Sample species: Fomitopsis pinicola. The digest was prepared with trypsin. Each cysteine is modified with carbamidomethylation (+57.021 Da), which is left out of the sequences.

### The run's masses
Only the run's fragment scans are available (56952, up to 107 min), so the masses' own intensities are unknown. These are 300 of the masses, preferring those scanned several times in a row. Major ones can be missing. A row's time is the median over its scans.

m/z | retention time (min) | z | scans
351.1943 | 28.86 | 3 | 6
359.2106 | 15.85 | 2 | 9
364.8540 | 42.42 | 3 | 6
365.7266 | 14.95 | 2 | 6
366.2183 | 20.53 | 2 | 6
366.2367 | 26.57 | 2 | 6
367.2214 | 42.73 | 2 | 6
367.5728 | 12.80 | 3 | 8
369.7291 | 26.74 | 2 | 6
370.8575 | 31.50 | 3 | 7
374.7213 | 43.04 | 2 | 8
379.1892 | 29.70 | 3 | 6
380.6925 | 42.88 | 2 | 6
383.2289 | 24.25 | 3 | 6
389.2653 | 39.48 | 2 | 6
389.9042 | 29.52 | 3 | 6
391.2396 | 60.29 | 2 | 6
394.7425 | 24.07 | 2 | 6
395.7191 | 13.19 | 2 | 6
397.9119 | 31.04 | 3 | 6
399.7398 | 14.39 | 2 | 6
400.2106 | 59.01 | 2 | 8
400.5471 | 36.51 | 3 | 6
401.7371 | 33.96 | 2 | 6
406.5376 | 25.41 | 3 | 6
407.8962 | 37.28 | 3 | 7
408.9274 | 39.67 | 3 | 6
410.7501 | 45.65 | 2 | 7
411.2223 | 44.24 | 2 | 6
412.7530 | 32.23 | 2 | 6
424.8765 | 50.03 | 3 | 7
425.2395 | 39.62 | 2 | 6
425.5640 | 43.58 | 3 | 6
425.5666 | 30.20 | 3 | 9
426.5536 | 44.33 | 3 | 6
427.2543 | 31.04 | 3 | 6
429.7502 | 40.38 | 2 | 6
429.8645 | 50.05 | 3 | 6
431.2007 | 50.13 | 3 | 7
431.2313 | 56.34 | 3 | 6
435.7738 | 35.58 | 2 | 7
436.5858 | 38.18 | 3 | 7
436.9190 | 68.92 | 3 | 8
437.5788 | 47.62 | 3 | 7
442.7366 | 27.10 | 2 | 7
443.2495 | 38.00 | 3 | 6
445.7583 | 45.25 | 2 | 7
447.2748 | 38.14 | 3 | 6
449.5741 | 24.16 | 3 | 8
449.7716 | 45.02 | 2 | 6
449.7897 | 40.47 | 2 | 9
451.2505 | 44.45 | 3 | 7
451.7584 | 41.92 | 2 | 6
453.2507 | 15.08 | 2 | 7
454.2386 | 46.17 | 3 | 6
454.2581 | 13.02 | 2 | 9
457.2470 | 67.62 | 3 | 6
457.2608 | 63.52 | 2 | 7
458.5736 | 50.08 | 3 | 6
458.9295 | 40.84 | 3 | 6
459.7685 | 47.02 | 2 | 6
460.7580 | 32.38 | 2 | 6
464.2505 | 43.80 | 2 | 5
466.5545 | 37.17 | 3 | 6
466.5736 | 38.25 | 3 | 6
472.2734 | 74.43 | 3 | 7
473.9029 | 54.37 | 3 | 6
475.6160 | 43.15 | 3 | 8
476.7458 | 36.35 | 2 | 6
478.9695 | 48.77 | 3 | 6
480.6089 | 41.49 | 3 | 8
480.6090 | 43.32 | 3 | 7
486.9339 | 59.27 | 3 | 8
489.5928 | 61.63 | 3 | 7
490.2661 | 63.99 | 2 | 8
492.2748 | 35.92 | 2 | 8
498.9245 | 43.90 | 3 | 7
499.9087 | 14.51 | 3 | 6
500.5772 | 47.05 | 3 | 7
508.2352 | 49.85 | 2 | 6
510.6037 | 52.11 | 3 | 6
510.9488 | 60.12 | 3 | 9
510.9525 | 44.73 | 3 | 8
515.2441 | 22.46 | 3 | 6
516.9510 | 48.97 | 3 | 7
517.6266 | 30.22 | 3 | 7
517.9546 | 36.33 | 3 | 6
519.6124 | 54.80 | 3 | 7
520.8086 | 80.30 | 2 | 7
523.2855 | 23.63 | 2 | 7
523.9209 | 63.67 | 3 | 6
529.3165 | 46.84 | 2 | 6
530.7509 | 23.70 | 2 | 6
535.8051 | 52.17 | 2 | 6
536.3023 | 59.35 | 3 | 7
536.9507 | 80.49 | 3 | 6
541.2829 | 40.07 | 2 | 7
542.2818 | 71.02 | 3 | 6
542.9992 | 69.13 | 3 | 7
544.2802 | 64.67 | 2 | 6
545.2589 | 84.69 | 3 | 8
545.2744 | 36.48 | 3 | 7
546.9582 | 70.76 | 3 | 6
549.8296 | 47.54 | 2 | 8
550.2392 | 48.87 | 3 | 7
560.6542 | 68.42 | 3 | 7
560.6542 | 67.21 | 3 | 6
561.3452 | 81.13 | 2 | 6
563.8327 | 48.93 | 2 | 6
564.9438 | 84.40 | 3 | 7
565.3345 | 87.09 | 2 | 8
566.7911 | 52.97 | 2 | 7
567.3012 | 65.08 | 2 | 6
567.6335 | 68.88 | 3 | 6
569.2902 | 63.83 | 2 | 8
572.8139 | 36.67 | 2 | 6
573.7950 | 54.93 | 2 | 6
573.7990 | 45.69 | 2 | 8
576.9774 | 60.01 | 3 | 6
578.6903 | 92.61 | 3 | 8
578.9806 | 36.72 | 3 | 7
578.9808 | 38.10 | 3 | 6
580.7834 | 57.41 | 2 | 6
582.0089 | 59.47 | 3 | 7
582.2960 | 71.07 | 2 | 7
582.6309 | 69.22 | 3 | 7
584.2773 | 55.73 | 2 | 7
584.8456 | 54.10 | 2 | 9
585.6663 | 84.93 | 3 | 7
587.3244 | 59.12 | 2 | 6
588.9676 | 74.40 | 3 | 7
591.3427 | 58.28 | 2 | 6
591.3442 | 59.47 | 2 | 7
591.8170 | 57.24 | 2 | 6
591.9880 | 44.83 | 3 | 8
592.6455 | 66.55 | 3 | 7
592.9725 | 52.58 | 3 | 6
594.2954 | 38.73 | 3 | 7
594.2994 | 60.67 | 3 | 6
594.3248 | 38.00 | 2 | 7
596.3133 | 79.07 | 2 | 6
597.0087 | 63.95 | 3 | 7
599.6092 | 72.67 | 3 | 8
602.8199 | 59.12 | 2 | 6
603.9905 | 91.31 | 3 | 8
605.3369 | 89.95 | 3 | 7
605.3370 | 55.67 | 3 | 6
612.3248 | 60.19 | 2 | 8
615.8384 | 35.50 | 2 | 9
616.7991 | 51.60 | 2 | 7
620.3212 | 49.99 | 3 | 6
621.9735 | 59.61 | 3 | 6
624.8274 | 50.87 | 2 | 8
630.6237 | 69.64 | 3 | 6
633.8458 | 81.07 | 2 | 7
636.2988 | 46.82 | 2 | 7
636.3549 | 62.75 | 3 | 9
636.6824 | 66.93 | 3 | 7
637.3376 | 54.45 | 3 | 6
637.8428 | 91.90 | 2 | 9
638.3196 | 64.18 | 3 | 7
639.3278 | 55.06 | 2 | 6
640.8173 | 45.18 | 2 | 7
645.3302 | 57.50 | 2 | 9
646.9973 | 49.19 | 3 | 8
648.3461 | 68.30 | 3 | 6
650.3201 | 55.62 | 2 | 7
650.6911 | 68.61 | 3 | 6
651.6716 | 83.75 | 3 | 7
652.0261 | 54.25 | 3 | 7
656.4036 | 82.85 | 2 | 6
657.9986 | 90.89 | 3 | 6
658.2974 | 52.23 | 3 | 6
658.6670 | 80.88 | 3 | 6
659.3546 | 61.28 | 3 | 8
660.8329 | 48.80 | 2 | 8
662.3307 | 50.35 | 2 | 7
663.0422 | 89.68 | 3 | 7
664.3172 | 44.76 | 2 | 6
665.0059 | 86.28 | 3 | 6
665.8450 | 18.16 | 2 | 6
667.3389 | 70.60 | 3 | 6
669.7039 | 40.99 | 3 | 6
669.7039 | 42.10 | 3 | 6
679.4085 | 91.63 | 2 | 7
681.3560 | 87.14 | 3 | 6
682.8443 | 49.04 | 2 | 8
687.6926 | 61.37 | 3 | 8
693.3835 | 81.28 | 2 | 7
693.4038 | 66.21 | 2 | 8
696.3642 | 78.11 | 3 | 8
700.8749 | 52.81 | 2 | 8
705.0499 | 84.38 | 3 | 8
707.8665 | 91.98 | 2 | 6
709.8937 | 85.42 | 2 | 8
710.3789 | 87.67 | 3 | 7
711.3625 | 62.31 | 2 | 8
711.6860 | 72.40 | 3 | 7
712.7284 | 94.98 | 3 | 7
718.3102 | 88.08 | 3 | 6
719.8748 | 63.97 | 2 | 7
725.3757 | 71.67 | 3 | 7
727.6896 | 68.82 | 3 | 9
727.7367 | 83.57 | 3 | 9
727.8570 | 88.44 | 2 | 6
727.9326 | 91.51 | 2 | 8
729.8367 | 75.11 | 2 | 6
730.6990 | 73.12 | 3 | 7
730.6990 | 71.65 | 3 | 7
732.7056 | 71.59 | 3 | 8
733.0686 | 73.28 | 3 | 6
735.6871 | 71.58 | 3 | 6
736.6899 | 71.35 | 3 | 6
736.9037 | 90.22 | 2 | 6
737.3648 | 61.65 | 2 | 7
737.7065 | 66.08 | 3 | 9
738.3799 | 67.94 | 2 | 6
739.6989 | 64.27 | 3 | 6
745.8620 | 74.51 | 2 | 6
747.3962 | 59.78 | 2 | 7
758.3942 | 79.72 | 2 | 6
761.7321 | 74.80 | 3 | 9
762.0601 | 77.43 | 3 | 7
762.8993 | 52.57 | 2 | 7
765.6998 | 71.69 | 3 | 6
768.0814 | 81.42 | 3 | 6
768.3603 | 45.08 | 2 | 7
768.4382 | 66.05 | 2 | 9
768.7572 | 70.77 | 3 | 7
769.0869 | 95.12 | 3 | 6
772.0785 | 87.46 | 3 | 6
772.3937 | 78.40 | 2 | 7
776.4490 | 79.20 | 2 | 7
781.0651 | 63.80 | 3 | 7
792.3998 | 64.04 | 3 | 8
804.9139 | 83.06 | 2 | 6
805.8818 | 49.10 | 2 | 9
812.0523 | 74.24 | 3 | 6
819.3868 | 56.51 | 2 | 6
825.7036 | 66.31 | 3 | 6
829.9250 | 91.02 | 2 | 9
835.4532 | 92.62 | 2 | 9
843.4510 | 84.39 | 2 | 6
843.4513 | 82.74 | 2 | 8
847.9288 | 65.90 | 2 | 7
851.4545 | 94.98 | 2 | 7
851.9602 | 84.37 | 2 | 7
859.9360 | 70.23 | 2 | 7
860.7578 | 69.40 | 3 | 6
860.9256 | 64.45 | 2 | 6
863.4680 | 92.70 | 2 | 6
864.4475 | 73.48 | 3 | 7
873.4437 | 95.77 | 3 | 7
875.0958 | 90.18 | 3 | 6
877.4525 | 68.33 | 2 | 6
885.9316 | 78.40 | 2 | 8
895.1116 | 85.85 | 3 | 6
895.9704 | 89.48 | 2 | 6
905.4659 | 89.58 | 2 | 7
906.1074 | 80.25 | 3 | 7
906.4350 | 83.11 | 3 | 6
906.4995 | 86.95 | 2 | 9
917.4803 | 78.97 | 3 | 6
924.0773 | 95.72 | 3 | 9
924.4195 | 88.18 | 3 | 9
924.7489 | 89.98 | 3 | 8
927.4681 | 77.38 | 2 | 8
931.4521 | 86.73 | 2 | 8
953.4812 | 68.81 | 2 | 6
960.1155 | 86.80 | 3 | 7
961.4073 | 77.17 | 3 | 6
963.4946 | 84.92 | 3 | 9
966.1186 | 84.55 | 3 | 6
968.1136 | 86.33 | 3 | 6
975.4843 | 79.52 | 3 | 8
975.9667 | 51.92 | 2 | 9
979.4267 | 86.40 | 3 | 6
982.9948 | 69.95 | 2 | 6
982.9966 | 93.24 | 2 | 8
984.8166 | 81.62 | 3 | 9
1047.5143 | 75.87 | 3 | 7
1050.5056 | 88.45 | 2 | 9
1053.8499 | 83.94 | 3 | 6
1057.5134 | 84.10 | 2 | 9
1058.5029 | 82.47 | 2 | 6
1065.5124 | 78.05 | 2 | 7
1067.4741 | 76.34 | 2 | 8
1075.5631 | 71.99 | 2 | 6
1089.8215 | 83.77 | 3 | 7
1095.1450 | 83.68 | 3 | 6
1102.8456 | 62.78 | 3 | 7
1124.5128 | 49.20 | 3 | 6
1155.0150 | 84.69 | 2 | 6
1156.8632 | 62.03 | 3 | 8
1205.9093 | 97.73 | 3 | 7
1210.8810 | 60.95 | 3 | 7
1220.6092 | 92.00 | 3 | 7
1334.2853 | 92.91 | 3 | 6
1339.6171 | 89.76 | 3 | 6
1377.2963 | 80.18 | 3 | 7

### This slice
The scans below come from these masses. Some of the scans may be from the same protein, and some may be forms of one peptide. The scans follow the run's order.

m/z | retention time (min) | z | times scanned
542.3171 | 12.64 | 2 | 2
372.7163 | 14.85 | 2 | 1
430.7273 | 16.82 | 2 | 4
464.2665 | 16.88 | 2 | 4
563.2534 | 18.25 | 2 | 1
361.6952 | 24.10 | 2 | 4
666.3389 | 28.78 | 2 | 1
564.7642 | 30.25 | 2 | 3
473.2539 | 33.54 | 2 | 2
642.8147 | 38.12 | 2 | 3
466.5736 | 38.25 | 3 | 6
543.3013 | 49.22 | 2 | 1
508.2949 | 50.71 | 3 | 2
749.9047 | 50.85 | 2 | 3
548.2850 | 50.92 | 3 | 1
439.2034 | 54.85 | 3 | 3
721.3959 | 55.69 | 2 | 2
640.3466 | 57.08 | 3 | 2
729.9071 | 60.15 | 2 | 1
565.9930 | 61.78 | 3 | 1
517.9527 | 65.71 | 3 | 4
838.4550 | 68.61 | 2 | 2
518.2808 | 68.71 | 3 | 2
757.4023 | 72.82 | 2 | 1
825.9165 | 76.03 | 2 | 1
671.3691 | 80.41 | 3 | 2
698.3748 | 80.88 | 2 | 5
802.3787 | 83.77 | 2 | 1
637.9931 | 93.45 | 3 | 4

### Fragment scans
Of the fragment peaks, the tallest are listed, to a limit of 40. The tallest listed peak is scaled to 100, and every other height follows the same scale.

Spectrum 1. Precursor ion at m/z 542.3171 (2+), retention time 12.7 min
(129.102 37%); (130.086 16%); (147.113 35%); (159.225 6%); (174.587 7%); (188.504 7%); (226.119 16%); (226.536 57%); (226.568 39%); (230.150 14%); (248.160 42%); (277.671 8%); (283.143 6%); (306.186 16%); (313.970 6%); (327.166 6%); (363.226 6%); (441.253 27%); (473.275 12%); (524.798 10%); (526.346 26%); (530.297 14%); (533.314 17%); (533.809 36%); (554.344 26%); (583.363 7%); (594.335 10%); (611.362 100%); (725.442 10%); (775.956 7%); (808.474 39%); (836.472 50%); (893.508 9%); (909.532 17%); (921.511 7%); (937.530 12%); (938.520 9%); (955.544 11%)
Peak identities: y1-H2O (129.102) | y1-NH3 (130.086) | y1 (147.113) | internal PQ (226.119) | y2-H2O (230.150) | y2 (248.160) | b5²⁺ (277.671) | b6²⁺ (306.186) | internal PQT (327.166) | b4 (441.253) | y4 (473.275) | a5 (526.346) | y5 (530.297) | prec-H2O²⁺ (533.314) | prec-NH3²⁺ (533.809) | b5 (554.344) | b6-NH3 (594.335) | b6 (611.362) | a8 (808.474) | b8 (836.472) | y9-H2O (909.532) | b9 (937.530)
Rank 1: RVANIGPQTK
Estimated confidence: high

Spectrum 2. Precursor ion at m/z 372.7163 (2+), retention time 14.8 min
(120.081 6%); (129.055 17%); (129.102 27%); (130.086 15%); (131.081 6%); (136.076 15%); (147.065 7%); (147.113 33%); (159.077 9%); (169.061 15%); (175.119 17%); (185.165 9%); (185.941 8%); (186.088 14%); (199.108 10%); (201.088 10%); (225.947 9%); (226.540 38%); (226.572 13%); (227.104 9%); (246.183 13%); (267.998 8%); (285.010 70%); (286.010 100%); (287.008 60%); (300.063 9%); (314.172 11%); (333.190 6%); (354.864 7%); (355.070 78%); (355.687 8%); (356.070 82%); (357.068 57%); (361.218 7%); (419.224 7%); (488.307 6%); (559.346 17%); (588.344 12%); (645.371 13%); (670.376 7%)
Peak identities: y1-H2O (129.102) | y1-NH3 (130.086) | y1 (147.113) | b2-NH3 (169.061) | b2 (186.088) | y2 (246.183) | y4 (488.307) | y5 (559.346) | y6-NH3 (670.376)
Rank 1: GQAELVK
Estimated confidence: fairly high

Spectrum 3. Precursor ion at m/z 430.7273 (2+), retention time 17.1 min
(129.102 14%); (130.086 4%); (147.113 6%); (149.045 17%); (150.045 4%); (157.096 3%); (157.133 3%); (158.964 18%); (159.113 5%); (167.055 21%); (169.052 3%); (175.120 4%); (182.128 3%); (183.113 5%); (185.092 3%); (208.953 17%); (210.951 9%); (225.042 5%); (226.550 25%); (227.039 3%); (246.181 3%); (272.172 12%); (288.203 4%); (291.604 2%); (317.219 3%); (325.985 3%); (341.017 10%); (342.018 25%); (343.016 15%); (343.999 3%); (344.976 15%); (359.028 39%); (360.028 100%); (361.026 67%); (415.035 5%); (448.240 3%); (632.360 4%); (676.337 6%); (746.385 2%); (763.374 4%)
Peak identities: y1-H2O (129.102) | y1-NH3 (130.086) | y1 (147.113) | y2 (246.181) | y3 (317.219)
Rank 1: KDADNAVK
Estimated confidence: very low

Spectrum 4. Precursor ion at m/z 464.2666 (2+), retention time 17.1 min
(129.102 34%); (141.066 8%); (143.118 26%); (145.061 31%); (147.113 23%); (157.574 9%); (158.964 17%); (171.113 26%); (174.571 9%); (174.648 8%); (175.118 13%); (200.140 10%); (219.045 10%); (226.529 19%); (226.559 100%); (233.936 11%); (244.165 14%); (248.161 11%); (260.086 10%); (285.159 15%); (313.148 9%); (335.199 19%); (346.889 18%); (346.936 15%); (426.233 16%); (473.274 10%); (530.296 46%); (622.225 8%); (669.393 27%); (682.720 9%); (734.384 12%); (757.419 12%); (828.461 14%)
Compared with scan 1, this peptide measures about 156.10 Da lighter. The peaks in common include scan 1's y1, y2, y4 and y5. Shifted by that mass: scan 1's b4 to 285.159 (b3 here).
Peak identities: y1-H2O (129.102) | a2 (143.118) | y1 (147.113) | b2 (171.113) | y2 (248.161) | b3 (285.159) | y4 (473.274) | y5 (530.296) | y7 (757.419) | y8 (828.461)
Rank 1: VANIGPQTK
Estimated confidence: high

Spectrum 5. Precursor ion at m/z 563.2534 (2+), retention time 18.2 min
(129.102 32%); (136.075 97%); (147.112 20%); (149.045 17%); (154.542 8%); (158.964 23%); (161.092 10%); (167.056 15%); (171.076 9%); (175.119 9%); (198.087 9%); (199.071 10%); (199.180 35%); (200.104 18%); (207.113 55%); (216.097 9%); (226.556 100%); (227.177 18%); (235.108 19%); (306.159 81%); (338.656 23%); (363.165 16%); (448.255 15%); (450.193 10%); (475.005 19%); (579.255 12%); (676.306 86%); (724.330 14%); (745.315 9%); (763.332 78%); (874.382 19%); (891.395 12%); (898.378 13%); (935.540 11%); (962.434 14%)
Peak identities: immonium Y (136.075) | y1 (175.119) | internal QS-H2O (198.087) | internal AQ (200.104) | a2 (207.113) | internal QS (216.097) | b2 (235.108) | y2 (306.159) | y6²⁺ (338.656) | b3 (363.165) | b4 (450.193) | y5 (579.255) | y6 (676.306) | y7 (763.332) | y8 (891.395) | y9 (962.434)
Rank 1: YAQSPTGDMR
Estimated confidence: high

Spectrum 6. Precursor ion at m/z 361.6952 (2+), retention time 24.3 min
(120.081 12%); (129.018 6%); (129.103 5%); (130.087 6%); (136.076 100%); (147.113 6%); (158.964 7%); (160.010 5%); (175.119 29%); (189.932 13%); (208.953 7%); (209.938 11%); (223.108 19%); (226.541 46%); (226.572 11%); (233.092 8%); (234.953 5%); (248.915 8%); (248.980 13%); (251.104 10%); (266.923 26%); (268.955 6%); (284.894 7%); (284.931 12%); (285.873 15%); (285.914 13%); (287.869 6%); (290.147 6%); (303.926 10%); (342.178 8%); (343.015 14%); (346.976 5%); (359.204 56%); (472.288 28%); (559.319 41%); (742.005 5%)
Peak identities: -
Rank 1: not identified

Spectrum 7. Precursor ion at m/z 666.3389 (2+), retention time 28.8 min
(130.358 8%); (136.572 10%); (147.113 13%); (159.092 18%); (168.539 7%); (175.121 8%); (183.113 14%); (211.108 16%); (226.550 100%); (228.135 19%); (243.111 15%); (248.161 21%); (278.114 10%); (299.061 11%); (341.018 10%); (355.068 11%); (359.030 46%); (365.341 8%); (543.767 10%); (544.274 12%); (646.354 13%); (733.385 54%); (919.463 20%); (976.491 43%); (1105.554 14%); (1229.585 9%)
Peak identities: y1 (147.113) | immonium W (159.092) | b2-NH3 (211.108) | b2 (228.135) | internal NQ (243.111) | y2 (248.161) | y10-H2O²⁺ (543.767) | y10-H2O²⁺ isotope (544.274) | y6 (646.354) | y7 (733.385) | y8 (919.463) | y9 (976.491)
Rank 1: LNQGWSANNVTK
Estimated confidence: high

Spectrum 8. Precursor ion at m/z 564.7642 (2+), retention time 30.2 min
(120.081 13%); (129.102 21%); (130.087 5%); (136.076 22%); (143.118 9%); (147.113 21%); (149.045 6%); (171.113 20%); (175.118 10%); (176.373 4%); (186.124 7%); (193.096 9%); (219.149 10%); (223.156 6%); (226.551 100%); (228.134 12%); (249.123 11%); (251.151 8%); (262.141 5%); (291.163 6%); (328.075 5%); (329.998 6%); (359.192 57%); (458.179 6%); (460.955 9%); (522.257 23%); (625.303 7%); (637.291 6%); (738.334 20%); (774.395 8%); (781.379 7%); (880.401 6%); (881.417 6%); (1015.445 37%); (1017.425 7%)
Peak identities: y1-H2O (129.102) | y1-NH3 (130.087) | immonium Y (136.076) | a2 (143.118) | y1 (147.113) | b2 (171.113) | b3 (228.134) | y2 (262.141) | y3 (359.192) | y4 (522.257) | y5 (637.291) | y6 (738.334) | y9 (1015.445)
Rank 1: LGGYTDYPDK
Estimated confidence: high

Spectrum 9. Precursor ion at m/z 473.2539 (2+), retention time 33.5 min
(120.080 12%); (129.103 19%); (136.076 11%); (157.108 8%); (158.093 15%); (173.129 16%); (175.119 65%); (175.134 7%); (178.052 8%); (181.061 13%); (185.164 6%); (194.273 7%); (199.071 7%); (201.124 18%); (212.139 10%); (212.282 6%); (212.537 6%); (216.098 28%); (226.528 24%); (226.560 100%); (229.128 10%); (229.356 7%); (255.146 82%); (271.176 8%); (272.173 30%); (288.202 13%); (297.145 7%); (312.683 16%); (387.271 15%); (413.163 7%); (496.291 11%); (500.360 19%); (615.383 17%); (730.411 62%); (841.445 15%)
Peak identities: y1-H2O (157.108) | y1-NH3 (158.093) | y1 (175.119) | b2-NH3 (199.071) | b2 (216.098) | y2-NH3 (271.176) | y2 (288.202) | y3 (387.271) | y4 (500.360) | y5 (615.383) | y6 (730.411) | y7-NH3 (841.445)
Rank 1: SQDDLVLR
Estimated confidence: high

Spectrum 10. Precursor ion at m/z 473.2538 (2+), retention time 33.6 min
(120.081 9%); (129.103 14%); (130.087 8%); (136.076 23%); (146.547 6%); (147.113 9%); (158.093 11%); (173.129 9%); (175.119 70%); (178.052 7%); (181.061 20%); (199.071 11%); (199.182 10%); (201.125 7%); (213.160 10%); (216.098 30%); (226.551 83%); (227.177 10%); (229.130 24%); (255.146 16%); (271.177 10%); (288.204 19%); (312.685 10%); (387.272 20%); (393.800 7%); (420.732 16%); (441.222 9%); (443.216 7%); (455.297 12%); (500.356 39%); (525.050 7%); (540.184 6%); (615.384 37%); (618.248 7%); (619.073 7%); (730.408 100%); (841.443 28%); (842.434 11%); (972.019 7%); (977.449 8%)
The same precursor as scan 9 and at about the same time. Recurring here: scan 9's b2, y1, y2, y3, y4, y5 and y6.
Peak identities: y1-NH3 (158.093) | y1 (175.119) | b2-NH3 (199.071) | internal LV (213.160) | b2 (216.098) | y2-NH3 (271.177) | y2 (288.204) | y3 (387.272) | y7-H2O²⁺ (420.732) | internal DDLV (443.216) | y4 (500.356) | y5 (615.384) | y6 (730.408) | y7-NH3 (841.443)
Rank 1: SQDDLVLR
Estimated confidence: high

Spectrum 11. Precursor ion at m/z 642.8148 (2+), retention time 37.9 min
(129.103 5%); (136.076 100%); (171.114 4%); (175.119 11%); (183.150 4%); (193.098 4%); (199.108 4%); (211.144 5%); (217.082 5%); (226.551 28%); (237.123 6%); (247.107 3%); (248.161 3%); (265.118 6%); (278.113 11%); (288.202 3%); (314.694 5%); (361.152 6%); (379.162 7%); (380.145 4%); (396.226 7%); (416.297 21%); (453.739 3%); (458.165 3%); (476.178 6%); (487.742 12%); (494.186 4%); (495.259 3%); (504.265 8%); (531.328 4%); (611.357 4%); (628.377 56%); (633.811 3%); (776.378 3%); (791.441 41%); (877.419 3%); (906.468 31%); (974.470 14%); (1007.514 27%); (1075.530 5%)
Peak identities: immonium Y (136.076) | y1 (175.119) | internal TD (217.082) | internal YT-CO (237.123) | internal YT-H2O (247.107) | internal YT (265.118) | b3 (278.113) | y2 (288.202) | y5²⁺ (314.694) | b4-H2O (361.152) | b4 (379.162) | internal YTD (380.145) | y6²⁺ (396.226) | y3 (416.297) | y7²⁺ (453.739) | b5-H2O (476.178) | b5 (494.186) | y8-H2O²⁺ (495.259) | y8²⁺ (504.265) | y4 (531.328) | y5-NH3 (611.357) | y5 (628.377) | prec-H2O²⁺ (633.811) | y6 (791.441) | y7 (906.468) | y8 (1007.514)
Rank 1: GGYTDYPDKLR
Estimated confidence: high

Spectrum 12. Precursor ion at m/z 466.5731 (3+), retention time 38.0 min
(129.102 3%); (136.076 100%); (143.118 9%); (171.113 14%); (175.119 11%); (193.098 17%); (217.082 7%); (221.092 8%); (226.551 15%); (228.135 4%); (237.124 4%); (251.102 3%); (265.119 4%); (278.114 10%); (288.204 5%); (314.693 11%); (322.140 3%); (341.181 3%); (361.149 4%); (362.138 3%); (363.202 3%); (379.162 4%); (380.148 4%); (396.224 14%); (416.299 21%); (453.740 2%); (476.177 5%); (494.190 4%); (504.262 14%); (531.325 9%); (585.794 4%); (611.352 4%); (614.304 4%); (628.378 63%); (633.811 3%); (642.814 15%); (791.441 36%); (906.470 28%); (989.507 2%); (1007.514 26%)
Compared with scan 11, this peptide measures about 113.08 Da heavier. The peaks in common include that scan's y5, y5²⁺, y6, y6²⁺, y7, y7²⁺, y8 and y8²⁺.
Peak identities: immonium Y (136.076) | a2 (143.118) | b2 (171.113) | y1 (175.119) | internal GY-CO (193.098) | internal TD (217.082) | internal GY (221.092) | b3 (228.135) | internal YT-CO (237.124) | internal YT (265.119) | internal GGY (278.114) | y2 (288.204) | y5²⁺ (314.693) | internal GYT (322.140) | internal PDK (341.181) | internal YTD-H2O (362.138) | internal GGYT (379.162) | internal YTD (380.148) | y6²⁺ (396.224) | y3 (416.299) | y7²⁺ (453.740) | y8²⁺ (504.262) | y4 (531.325) | y9²⁺ (585.794) | y5-NH3 (611.352) | y10²⁺ (614.304) | y5 (628.378) | y11-H2O²⁺ (633.811) | y11²⁺ (642.814) | y6 (791.441) | y7 (906.470) | y8-H2O (989.507) | y8 (1007.514)
Rank 1: LGGYTDYPDKLR
Estimated confidence: high

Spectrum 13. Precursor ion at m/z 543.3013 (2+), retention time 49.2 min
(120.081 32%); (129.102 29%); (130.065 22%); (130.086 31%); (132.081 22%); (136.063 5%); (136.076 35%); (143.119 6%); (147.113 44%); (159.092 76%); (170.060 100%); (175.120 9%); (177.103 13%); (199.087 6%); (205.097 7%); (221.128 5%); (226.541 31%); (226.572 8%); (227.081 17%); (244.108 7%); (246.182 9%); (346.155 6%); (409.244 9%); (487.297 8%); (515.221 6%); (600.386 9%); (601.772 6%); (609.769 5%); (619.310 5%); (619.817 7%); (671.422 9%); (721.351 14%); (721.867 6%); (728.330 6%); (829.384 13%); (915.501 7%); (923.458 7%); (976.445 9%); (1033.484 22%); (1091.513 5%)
Peak identities: a2 (143.119) | y1 (175.120) | y4 (487.297) | y5 (600.386) | y6 (671.422) | y8 (915.501)
Rank 1: GLDEAIALQR
Estimated confidence: fairly high

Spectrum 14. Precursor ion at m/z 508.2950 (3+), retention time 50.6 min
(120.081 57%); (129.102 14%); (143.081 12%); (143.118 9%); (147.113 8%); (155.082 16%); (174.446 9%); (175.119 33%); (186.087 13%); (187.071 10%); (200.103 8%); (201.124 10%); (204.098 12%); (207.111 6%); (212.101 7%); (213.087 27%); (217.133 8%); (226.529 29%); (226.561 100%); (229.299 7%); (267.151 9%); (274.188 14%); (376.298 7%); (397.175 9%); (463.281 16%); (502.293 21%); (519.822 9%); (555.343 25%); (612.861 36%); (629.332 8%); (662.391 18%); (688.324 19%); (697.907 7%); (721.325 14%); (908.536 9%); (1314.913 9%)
Peak identities: y1 (175.119) | b2 (200.103) | b4-NH3 (397.175) | y8²⁺ (463.281) | prec-H2O³⁺ (502.293) | y9²⁺ (519.822) | y10²⁺ (555.343) | y11²⁺ (612.861) | y12²⁺ (662.391) | y13²⁺ (697.907) | y8-NH3 (908.536)
Rank 1: QAVDALAERPAILR
Estimated confidence: high

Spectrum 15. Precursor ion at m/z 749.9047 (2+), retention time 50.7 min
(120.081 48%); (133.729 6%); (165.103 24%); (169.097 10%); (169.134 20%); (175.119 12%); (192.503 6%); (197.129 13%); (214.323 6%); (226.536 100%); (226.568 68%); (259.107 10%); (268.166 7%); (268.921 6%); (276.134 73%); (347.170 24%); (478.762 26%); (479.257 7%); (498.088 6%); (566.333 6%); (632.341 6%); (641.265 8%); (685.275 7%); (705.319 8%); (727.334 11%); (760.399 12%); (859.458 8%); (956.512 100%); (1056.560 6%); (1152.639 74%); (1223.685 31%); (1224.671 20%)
Peak identities: immonium F (120.081) | internal AP (169.097) | internal PV-CO (169.134) | y1 (175.119) | internal PV (197.129) | b2-NH3 (259.107) | internal APV (268.166) | b2 (276.134) | b3 (347.170) | y9²⁺ (478.762) | y6 (632.341) | y7 (760.399) | y8 (859.458) | y9 (956.512) | y11 (1152.639) | y12 (1223.685)
Rank 1: FQAPVPVQAEGTVR
Estimated confidence: high

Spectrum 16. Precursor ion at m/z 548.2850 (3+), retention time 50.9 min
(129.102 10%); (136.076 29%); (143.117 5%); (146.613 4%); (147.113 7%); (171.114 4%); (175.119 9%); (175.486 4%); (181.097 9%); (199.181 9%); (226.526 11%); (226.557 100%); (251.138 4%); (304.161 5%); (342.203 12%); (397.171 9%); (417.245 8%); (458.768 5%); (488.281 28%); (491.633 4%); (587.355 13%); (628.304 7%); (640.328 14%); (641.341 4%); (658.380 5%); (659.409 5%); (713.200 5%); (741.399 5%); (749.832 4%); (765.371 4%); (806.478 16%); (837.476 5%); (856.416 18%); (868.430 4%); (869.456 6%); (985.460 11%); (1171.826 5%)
Peak identities: a2 (143.117) | b2 (171.114) | y1 (175.119) | y2 (304.161) | y3 (417.245) | y4 (488.281) | y5 (587.355) | b6 (628.304) | y6 (658.380) | b7 (741.399) | y14²⁺ (765.371) | b8 (856.416) | b9 (985.460)
Rank 1: LGDRADLDEAVALER
Estimated confidence: high

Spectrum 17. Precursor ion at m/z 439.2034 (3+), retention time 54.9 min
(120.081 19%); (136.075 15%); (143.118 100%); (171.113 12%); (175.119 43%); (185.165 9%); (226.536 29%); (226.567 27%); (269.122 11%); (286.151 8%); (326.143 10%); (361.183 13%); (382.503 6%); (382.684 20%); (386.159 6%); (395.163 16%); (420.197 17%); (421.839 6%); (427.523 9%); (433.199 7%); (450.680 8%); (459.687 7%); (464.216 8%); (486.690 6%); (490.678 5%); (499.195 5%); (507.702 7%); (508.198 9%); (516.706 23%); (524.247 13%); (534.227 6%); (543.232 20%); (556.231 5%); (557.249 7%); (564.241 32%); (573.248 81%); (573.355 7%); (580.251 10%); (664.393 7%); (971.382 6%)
Peak identities: immonium Y (136.075) | a2 (143.118) | b2 (171.113) | y1 (175.119) | y2-H2O (286.151) | y3 (361.183) | y10³⁺ (382.503) | y11³⁺ (420.197) | prec-H2O³⁺ (433.199) | y8-H2O²⁺ (450.680) | y8²⁺ (459.687) | y9-H2O²⁺ (507.702) | y9-NH3²⁺ (508.198) | y9²⁺ (516.706) | y4 (524.247) | y10-H2O²⁺ (564.241) | y10²⁺ (573.248)
Rank 1: GLLNEGGLYGER with a calcium ion in place of two protons (+37.947 Da); the site is not settled
Estimated confidence: fairly high

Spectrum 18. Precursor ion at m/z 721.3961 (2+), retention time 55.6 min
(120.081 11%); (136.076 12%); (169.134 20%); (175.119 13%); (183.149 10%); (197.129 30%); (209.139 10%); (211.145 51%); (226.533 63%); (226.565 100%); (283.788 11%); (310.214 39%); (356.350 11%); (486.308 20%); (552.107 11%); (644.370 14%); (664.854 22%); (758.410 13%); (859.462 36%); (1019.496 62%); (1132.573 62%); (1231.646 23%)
Peak identities: internal PV-CO (169.134) | y1 (175.119) | a2 (183.149) | internal PV (197.129) | b2 (211.145) | b3 (310.214) | y4 (486.308) | y6 (644.370) | y12²⁺ (664.854) | y7 (758.410) | y8 (859.462) | y9 (1019.496) | y10 (1132.573) | y11 (1231.646)
Rank 1: LPVLCTNSAPLTR
Estimated confidence: high

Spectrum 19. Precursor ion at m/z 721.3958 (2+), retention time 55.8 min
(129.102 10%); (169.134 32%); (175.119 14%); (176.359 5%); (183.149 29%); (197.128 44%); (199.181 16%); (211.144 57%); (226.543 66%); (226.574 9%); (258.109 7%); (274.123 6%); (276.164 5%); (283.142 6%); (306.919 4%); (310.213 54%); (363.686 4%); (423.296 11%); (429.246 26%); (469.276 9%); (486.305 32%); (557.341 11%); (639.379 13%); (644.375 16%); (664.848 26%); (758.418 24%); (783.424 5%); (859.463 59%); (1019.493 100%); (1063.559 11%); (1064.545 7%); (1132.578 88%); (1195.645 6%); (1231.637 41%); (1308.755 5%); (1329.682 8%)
The same precursor as scan 18 and at about the same time. Recurring here: scan 18's y4, y6, y7, y8, y9, y10, y11 and y12²⁺.
Peak identities: internal PV-CO (169.134) | y1 (175.119) | a2 (183.149) | internal PV (197.128) | b2 (211.144) | internal LC (274.123) | y2 (276.164) | b3 (310.213) | b4 (423.296) | y4-NH3 (469.276) | y4 (486.305) | y5 (557.341) | y6 (644.375) | y12²⁺ (664.848) | y7 (758.418) | y8 (859.463) | y9 (1019.493) | y10 (1132.578) | y11 (1231.637)
Rank 1: LPVLCTNSAPLTR
Estimated confidence: high

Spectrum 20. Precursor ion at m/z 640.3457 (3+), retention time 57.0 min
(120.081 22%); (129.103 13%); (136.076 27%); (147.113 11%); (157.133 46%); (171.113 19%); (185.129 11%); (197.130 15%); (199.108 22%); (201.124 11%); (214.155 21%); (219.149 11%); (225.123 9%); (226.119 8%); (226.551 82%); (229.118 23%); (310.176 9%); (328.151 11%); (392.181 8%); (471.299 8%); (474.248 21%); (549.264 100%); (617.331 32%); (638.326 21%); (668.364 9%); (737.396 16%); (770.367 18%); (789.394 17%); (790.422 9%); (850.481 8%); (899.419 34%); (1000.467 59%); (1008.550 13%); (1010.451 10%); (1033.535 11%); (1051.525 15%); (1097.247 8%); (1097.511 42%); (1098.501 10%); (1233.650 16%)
Peak identities: y1-H2O (129.103) | immonium Y (136.076) | y1 (147.113) | a2 (214.155) | b2-NH3 (225.123) | internal PGA (226.119) | y12²⁺ (617.331) | y5 (638.326) | b6-H2O (668.364) | y6 (737.396) | y7 (850.481) | y9 (1008.550) | y12 (1233.650)
Rank 1: QIELTTPGAGTLVGYRDK
Estimated confidence: fairly high

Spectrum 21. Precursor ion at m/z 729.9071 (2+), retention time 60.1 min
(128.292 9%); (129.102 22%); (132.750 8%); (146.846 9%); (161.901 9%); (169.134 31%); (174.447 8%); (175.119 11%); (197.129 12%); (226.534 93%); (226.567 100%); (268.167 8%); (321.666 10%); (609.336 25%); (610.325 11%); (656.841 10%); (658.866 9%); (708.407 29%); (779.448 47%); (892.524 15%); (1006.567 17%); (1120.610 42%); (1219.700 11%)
Peak identities: y1 (175.119) | internal APV (268.167) | y5 (609.336) | y12²⁺ (658.866) | y6 (708.407) | y7 (779.448) | y8 (892.524) | y9 (1006.567) | y10 (1120.610)
Rank 1: AAPVNNLAVGLYTR
Estimated confidence: high

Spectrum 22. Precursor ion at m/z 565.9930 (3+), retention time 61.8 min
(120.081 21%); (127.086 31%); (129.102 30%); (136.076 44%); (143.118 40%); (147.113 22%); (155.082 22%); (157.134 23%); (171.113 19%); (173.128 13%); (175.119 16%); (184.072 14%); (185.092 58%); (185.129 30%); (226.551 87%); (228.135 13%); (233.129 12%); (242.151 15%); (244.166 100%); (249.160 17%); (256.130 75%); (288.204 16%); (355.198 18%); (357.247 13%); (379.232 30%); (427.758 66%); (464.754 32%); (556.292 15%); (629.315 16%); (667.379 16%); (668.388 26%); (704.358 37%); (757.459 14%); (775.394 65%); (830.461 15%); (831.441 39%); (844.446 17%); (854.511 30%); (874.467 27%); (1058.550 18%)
Peak identities: a2 (157.134) | y1 (175.119) | b2 (185.129) | y2 (288.204) | y7 (844.446) | y9 (1058.550)
Rank 1: LAVIQLDVSKPDEIR
Estimated confidence: fairly high

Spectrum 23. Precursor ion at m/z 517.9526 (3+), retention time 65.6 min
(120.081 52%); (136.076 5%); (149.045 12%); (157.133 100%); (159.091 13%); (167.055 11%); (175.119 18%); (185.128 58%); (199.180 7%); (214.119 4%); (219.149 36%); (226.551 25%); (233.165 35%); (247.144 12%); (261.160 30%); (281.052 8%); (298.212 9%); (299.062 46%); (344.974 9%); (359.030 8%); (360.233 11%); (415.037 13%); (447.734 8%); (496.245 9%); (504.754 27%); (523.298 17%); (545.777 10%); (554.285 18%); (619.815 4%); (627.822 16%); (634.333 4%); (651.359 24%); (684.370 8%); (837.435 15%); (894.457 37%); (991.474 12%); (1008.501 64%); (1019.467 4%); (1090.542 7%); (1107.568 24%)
Peak identities: immonium F (120.081) | immonium Y (136.076) | a2 (157.133) | immonium W (159.091) | y1 (175.119) | b2 (185.128) | internal VN (214.119) | internal FV-CO (219.149) | internal LF-CO (233.165) | internal FV (247.144) | internal LF (261.160) | b3 (298.212) | y3 (360.233) | y7²⁺ (447.734) | y8-NH3²⁺ (496.245) | y8²⁺ (504.754) | y4 (523.298) | y9-NH3²⁺ (545.777) | y9²⁺ (554.285) | y10²⁺ (627.822) | y5-NH3 (634.333) | y5 (651.359) | y11²⁺ (684.370) | y6 (837.435) | y7 (894.457) | y8-NH3 (991.474) | y8 (1008.501) | y9-NH3 (1090.542) | y9 (1107.568)
Rank 1: ALLFVNGWQYGKR
Estimated confidence: high

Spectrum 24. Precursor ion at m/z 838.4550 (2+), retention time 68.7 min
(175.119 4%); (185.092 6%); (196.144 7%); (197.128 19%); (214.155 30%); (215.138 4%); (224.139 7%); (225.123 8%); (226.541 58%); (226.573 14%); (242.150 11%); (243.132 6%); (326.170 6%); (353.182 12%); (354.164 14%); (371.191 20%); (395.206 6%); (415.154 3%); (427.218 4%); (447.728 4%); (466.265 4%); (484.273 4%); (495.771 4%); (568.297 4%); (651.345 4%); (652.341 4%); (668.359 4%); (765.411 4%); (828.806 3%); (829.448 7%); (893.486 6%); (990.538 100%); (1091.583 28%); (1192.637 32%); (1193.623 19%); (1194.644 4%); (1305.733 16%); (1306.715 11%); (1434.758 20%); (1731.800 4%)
Compared with scan 20, the neutral mass is about 243.12 Da lighter. Moved by the same mass, divided by the ion's charge: that scan's y5 to 395.206 (y3 here), y12 to 990.538 (y10 here), y12²⁺ to 495.771 (y10²⁺ here).
Peak identities: y1 (175.119) | internal LT-H2O (197.128) | a2 (214.155) | internal LT (215.138) | b2-H2O (224.139) | b2-NH3 (225.123) | b2 (242.150) | internal IE (243.132) | b3-H2O (353.182) | b3-NH3 (354.164) | b3 (371.191) | y3 (395.206) | b4-H2O (466.265) | b4 (484.273) | y10²⁺ (495.771) | b5-NH3 (568.297) | b6-H2O (668.359) | y7 (765.411) | prec-H2O²⁺ (829.448) | y9 (893.486) | y10 (990.538) | y11 (1091.583) | y12 (1192.637) | y13 (1305.733) | y14 (1434.758)
Rank 1: QIELTTPGAGTLVGYR
Estimated confidence: high

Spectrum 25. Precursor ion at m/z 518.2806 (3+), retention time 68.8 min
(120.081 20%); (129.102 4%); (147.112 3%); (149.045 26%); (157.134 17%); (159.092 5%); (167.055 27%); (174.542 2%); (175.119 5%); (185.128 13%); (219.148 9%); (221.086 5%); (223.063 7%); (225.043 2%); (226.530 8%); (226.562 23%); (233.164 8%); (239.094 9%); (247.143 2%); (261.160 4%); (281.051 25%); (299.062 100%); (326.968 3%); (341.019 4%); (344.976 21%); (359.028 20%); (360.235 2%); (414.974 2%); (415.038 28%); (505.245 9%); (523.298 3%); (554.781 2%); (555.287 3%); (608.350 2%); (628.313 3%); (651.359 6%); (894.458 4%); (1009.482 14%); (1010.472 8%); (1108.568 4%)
Compared with scan 23, this peptide measures about 0.98 Da heavier. Recurring here: that scan's b2, y1, y3, y4, y5 and y7. Moved by the same mass, divided by the ion's charge: scan 23's y8 to 1009.482, y8²⁺ to 505.245, y9 to 1108.568, y9²⁺ to 554.781, y10²⁺ to 628.313.
Peak identities: immonium F (120.081) | a2 (157.134) | immonium W (159.092) | y1 (175.119) | b2 (185.128) | y3 (360.235) | y8²⁺ (505.245) | y4 (523.298) | y9²⁺ (554.781) | y9²⁺ isotope (555.287) | y10²⁺ (628.313) | y5 (651.359) | y7 (894.458) | y8 (1009.482) | y9 (1108.568)
Rank 1: ALLFVN(deam)GWQYGKR
Estimated confidence: high

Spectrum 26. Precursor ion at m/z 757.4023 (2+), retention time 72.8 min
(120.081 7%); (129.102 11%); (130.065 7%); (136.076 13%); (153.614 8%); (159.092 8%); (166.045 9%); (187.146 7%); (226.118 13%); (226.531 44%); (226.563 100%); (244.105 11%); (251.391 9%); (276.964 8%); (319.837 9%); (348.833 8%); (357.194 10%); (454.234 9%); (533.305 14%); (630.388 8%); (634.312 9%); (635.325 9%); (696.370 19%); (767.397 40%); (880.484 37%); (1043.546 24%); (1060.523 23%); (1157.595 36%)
Peak identities: a2 (129.102) | immonium Y (136.076) | b3-H2O (226.118) | b5-NH3 (454.234) | y5 (533.305) | b6 (634.312) | y6 (696.370) | y7 (767.397) | y8 (880.484) | y9 (1043.546) | y10 (1157.595)
Rank 1: VGSLNYLAYGLSTR
Estimated confidence: fairly high

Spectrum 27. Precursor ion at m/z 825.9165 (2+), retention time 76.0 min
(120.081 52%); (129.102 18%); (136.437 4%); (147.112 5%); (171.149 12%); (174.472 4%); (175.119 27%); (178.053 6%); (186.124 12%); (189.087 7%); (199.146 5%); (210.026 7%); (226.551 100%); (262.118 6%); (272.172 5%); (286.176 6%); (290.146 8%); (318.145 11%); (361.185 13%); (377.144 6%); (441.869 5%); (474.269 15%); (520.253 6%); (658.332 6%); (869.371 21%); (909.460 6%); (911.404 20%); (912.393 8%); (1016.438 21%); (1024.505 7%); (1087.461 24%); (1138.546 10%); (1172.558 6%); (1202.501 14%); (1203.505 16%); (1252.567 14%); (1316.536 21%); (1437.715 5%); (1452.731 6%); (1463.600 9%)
Peak identities: a2 (171.149) | y1 (175.119) | b2 (199.146) | b3 (286.176) | y2 (290.146) | y7 (911.404) | y8 (1024.505) | y9 (1138.546) | y10 (1252.567)
Rank 1: VVSLNNLANCLYDR
Estimated confidence: high

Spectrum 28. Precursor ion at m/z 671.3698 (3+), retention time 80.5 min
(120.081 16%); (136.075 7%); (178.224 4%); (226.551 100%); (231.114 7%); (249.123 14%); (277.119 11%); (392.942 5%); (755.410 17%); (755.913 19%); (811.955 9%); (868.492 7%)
Peak identities: immonium F (120.081) | a2 (249.123) | b2 (277.119) | y14²⁺ (755.410) | y14²⁺ isotope (755.913) | y15²⁺ (811.955) | y16²⁺ (868.492)
Rank 1: FELLGNPADLNEAIALRR
Estimated confidence: low

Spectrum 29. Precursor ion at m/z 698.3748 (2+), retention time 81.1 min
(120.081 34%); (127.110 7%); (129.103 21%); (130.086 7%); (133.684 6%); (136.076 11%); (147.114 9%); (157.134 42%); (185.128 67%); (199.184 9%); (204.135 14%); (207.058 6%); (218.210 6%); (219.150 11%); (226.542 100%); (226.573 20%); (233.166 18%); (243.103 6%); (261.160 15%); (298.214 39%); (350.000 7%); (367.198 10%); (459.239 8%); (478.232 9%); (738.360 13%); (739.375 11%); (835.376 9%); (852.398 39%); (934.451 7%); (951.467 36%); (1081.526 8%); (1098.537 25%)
Relative to scan 23, this peptide measures about 156.10 Da lighter. Shared peaks include scan 23's b2 and b3. Shifted by that mass: scan 23's y3 to 204.135 (y2 here), y4 to 367.198 (y3 here), y7 to 738.360 (y6 here), y8 to 852.398 (y7 here), y9 to 951.467 (y8 here).
Peak identities: immonium F (120.081) | y1-H2O (129.103) | y1-NH3 (130.086) | immonium Y (136.076) | y1 (147.114) | a2 (157.134) | b2 (185.128) | y2 (204.135) | internal LF-CO (233.166) | internal LF (261.160) | b3 (298.214) | y3 (367.198) | y4-NH3 (478.232) | y6 (738.360) | y7-NH3 (835.376) | y7 (852.398) | y8-NH3 (934.451) | y8 (951.467) | y9-NH3 (1081.526) | y9 (1098.537)
Rank 1: ALLFVNGWQYGK
Estimated confidence: high

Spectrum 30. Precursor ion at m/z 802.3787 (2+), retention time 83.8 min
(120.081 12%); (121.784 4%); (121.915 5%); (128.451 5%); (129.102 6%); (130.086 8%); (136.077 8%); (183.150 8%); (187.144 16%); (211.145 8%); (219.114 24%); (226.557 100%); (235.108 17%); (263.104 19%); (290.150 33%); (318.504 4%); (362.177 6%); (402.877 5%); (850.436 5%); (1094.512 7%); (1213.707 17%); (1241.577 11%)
Peak identities: immonium F (120.081) | immonium Y (136.077) | a2 (235.108) | b2 (263.104) | b3 (362.177) | y7 (850.436) | y9 (1094.512) | y10 (1241.577)
Rank 1: DFVFDEYQIAEAR via the M+1 peak
Estimated confidence: fairly high

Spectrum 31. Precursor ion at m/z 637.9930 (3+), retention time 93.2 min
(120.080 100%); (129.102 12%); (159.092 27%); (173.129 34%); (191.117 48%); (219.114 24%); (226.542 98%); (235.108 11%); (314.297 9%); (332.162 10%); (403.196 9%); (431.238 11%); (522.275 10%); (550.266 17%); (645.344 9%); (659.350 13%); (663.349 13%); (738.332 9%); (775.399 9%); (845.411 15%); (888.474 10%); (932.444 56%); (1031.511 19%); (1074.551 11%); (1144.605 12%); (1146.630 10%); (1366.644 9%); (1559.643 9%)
Peak identities: immonium F (120.080) | y1-H2O (129.102) | a2 (191.117) | b2 (219.114) | internal SF (235.108) | internal PSF (332.162) | b4 (403.196) | y3 (431.238) | b5 (550.266) | y5 (659.350) | internal PSFAFL (663.349) | y7 (845.411) | y8 (932.444) | y9 (1031.511) | y10 (1144.605)
Rank 1: FAPSFAFLVSGEIDHFK
Estimated confidence: high

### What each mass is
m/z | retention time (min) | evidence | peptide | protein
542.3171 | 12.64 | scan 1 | RVANIGPQTK | beta-galactosidase (S8EYH2)
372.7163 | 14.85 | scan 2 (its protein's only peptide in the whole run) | GQAELVK | Uncharacterized protein (S8EDA1) (rests on one peptide)
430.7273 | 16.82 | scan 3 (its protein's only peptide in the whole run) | KDADNAVK (only a guess) | RRM domain-containing protein (A0A165S693), if the peptide is right (rests on one peptide)
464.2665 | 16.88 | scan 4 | VANIGPQTK | beta-galactosidase (S8EYH2)
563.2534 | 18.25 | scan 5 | YAQSPTGDMR | Carboxylic ester hydrolase (S8F890)
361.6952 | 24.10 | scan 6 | unassigned | -
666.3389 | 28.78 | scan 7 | LNQGWSANNVTK | Translocase of outer membrane 40 kDa subunit (S8G7D9)
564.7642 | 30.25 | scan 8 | LGGYTDYPDK | beta-galactosidase (S8EYH2)
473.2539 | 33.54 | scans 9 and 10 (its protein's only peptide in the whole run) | SQDDLVLR | pks3 (rests on one peptide)
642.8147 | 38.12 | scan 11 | GGYTDYPDKLR | beta-galactosidase (S8EYH2)
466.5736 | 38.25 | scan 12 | LGGYTDYPDKLR | beta-galactosidase (S8EYH2)
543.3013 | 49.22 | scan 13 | GLDEAIALQR | CHAT domain-containing protein (S8FYU5)
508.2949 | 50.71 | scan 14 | QAVDALAERPAILR | Multifunctional tryptophan biosynthesis protein (S8E5T4)
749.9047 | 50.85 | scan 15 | FQAPVPVQAEGTVR | Carboxylic ester hydrolase (S8F890)
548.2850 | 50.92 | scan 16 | LGDRADLDEAVALER | CHAT domain-containing protein (S8FYU5)
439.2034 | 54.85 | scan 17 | GLLNEGGLYGER and a calcium ion in place of two protons (+37.947 Da), position not fixed by the fragments | beta-galactosidase (S8EYH2)
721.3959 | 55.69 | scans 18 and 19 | LPVLCTNSAPLTR | Carboxylic ester hydrolase (S8F890)
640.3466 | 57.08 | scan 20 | QIELTTPGAGTLVGYRDK | Carboxylic ester hydrolase (S8F890)
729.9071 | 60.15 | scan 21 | AAPVNNLAVGLYTR | CHAT domain-containing protein (S8FYU5)
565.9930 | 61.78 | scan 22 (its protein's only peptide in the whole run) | LAVIQLDVSKPDEIR | NAD-binding protein (S8DMZ9) (rests on one peptide)
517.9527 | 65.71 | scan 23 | ALLFVNGWQYGKR | beta-galactosidase (S8EYH2)
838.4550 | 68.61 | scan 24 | QIELTTPGAGTLVGYR | Carboxylic ester hydrolase (S8F890)
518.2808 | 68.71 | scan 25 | ALLFVN(deam)GWQYGKR | beta-galactosidase (S8EYH2)
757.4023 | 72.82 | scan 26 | VGSLNYLAYGLSTR | CHAT domain-containing protein (S8FYU5)
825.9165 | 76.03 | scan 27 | VVSLNNLANCLYDR | CHAT domain-containing protein (S8FYU5)
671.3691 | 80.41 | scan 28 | FELLGNPADLNEAIALRR (uncertain) | CHAT domain-containing protein (S8FYU5), if the peptide is right
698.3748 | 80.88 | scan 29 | ALLFVNGWQYGK | beta-galactosidase (S8EYH2)
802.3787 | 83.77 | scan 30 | DFVFDEYQIAEAR via the M+1 peak | Multifunctional tryptophan biosynthesis protein (S8E5T4)
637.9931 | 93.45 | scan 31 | FAPSFAFLVSGEIDHFK | Translocase of outer membrane 40 kDa subunit (S8G7D9)

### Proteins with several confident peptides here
- Scans 1, 4, 8, 11, 12, 17, 23, 25 and 29: 8 peptides of beta-galactosidase (FOMPIDRAFT_1152995, S8EYH2, Fomitopsis schrenkii). These scans cover residues 850-873 and 934-955 of its 1015 residues.
- Scans 5, 15, 18, 19, 20 and 24: 5 peptides of Carboxylic ester hydrolase (FOMPIDRAFT_129200, S8F890, Fomitopsis schrenkii). These scans cover residues 144-156, 166-183 and 193-216 of its 700 residues.
- Scans 7 and 31: 2 peptides of Translocase of outer membrane 40 kDa subunit (FOMPIDRAFT_1021156, S8G7D9, Fomitopsis schrenkii). These scans cover residues 129-140 and 302-318 of its 354 residues.
- Scans 13, 16, 21, 26 and 27: 5 peptides of CHAT domain-containing protein (FOMPIDRAFT_83684, S8FYU5, Fomitopsis schrenkii). These scans cover residues 133-142, 201-214, 426-439, 443-457 and 471-484 of its 983 residues. Scan 28 may belong here too.
- Scans 14 and 30: 2 peptides of Multifunctional tryptophan biosynthesis protein (FOMPIDRAFT_157524, S8E5T4, Fomitopsis schrenkii). These scans cover residues 373-386 and 388-400 of its 848 residues.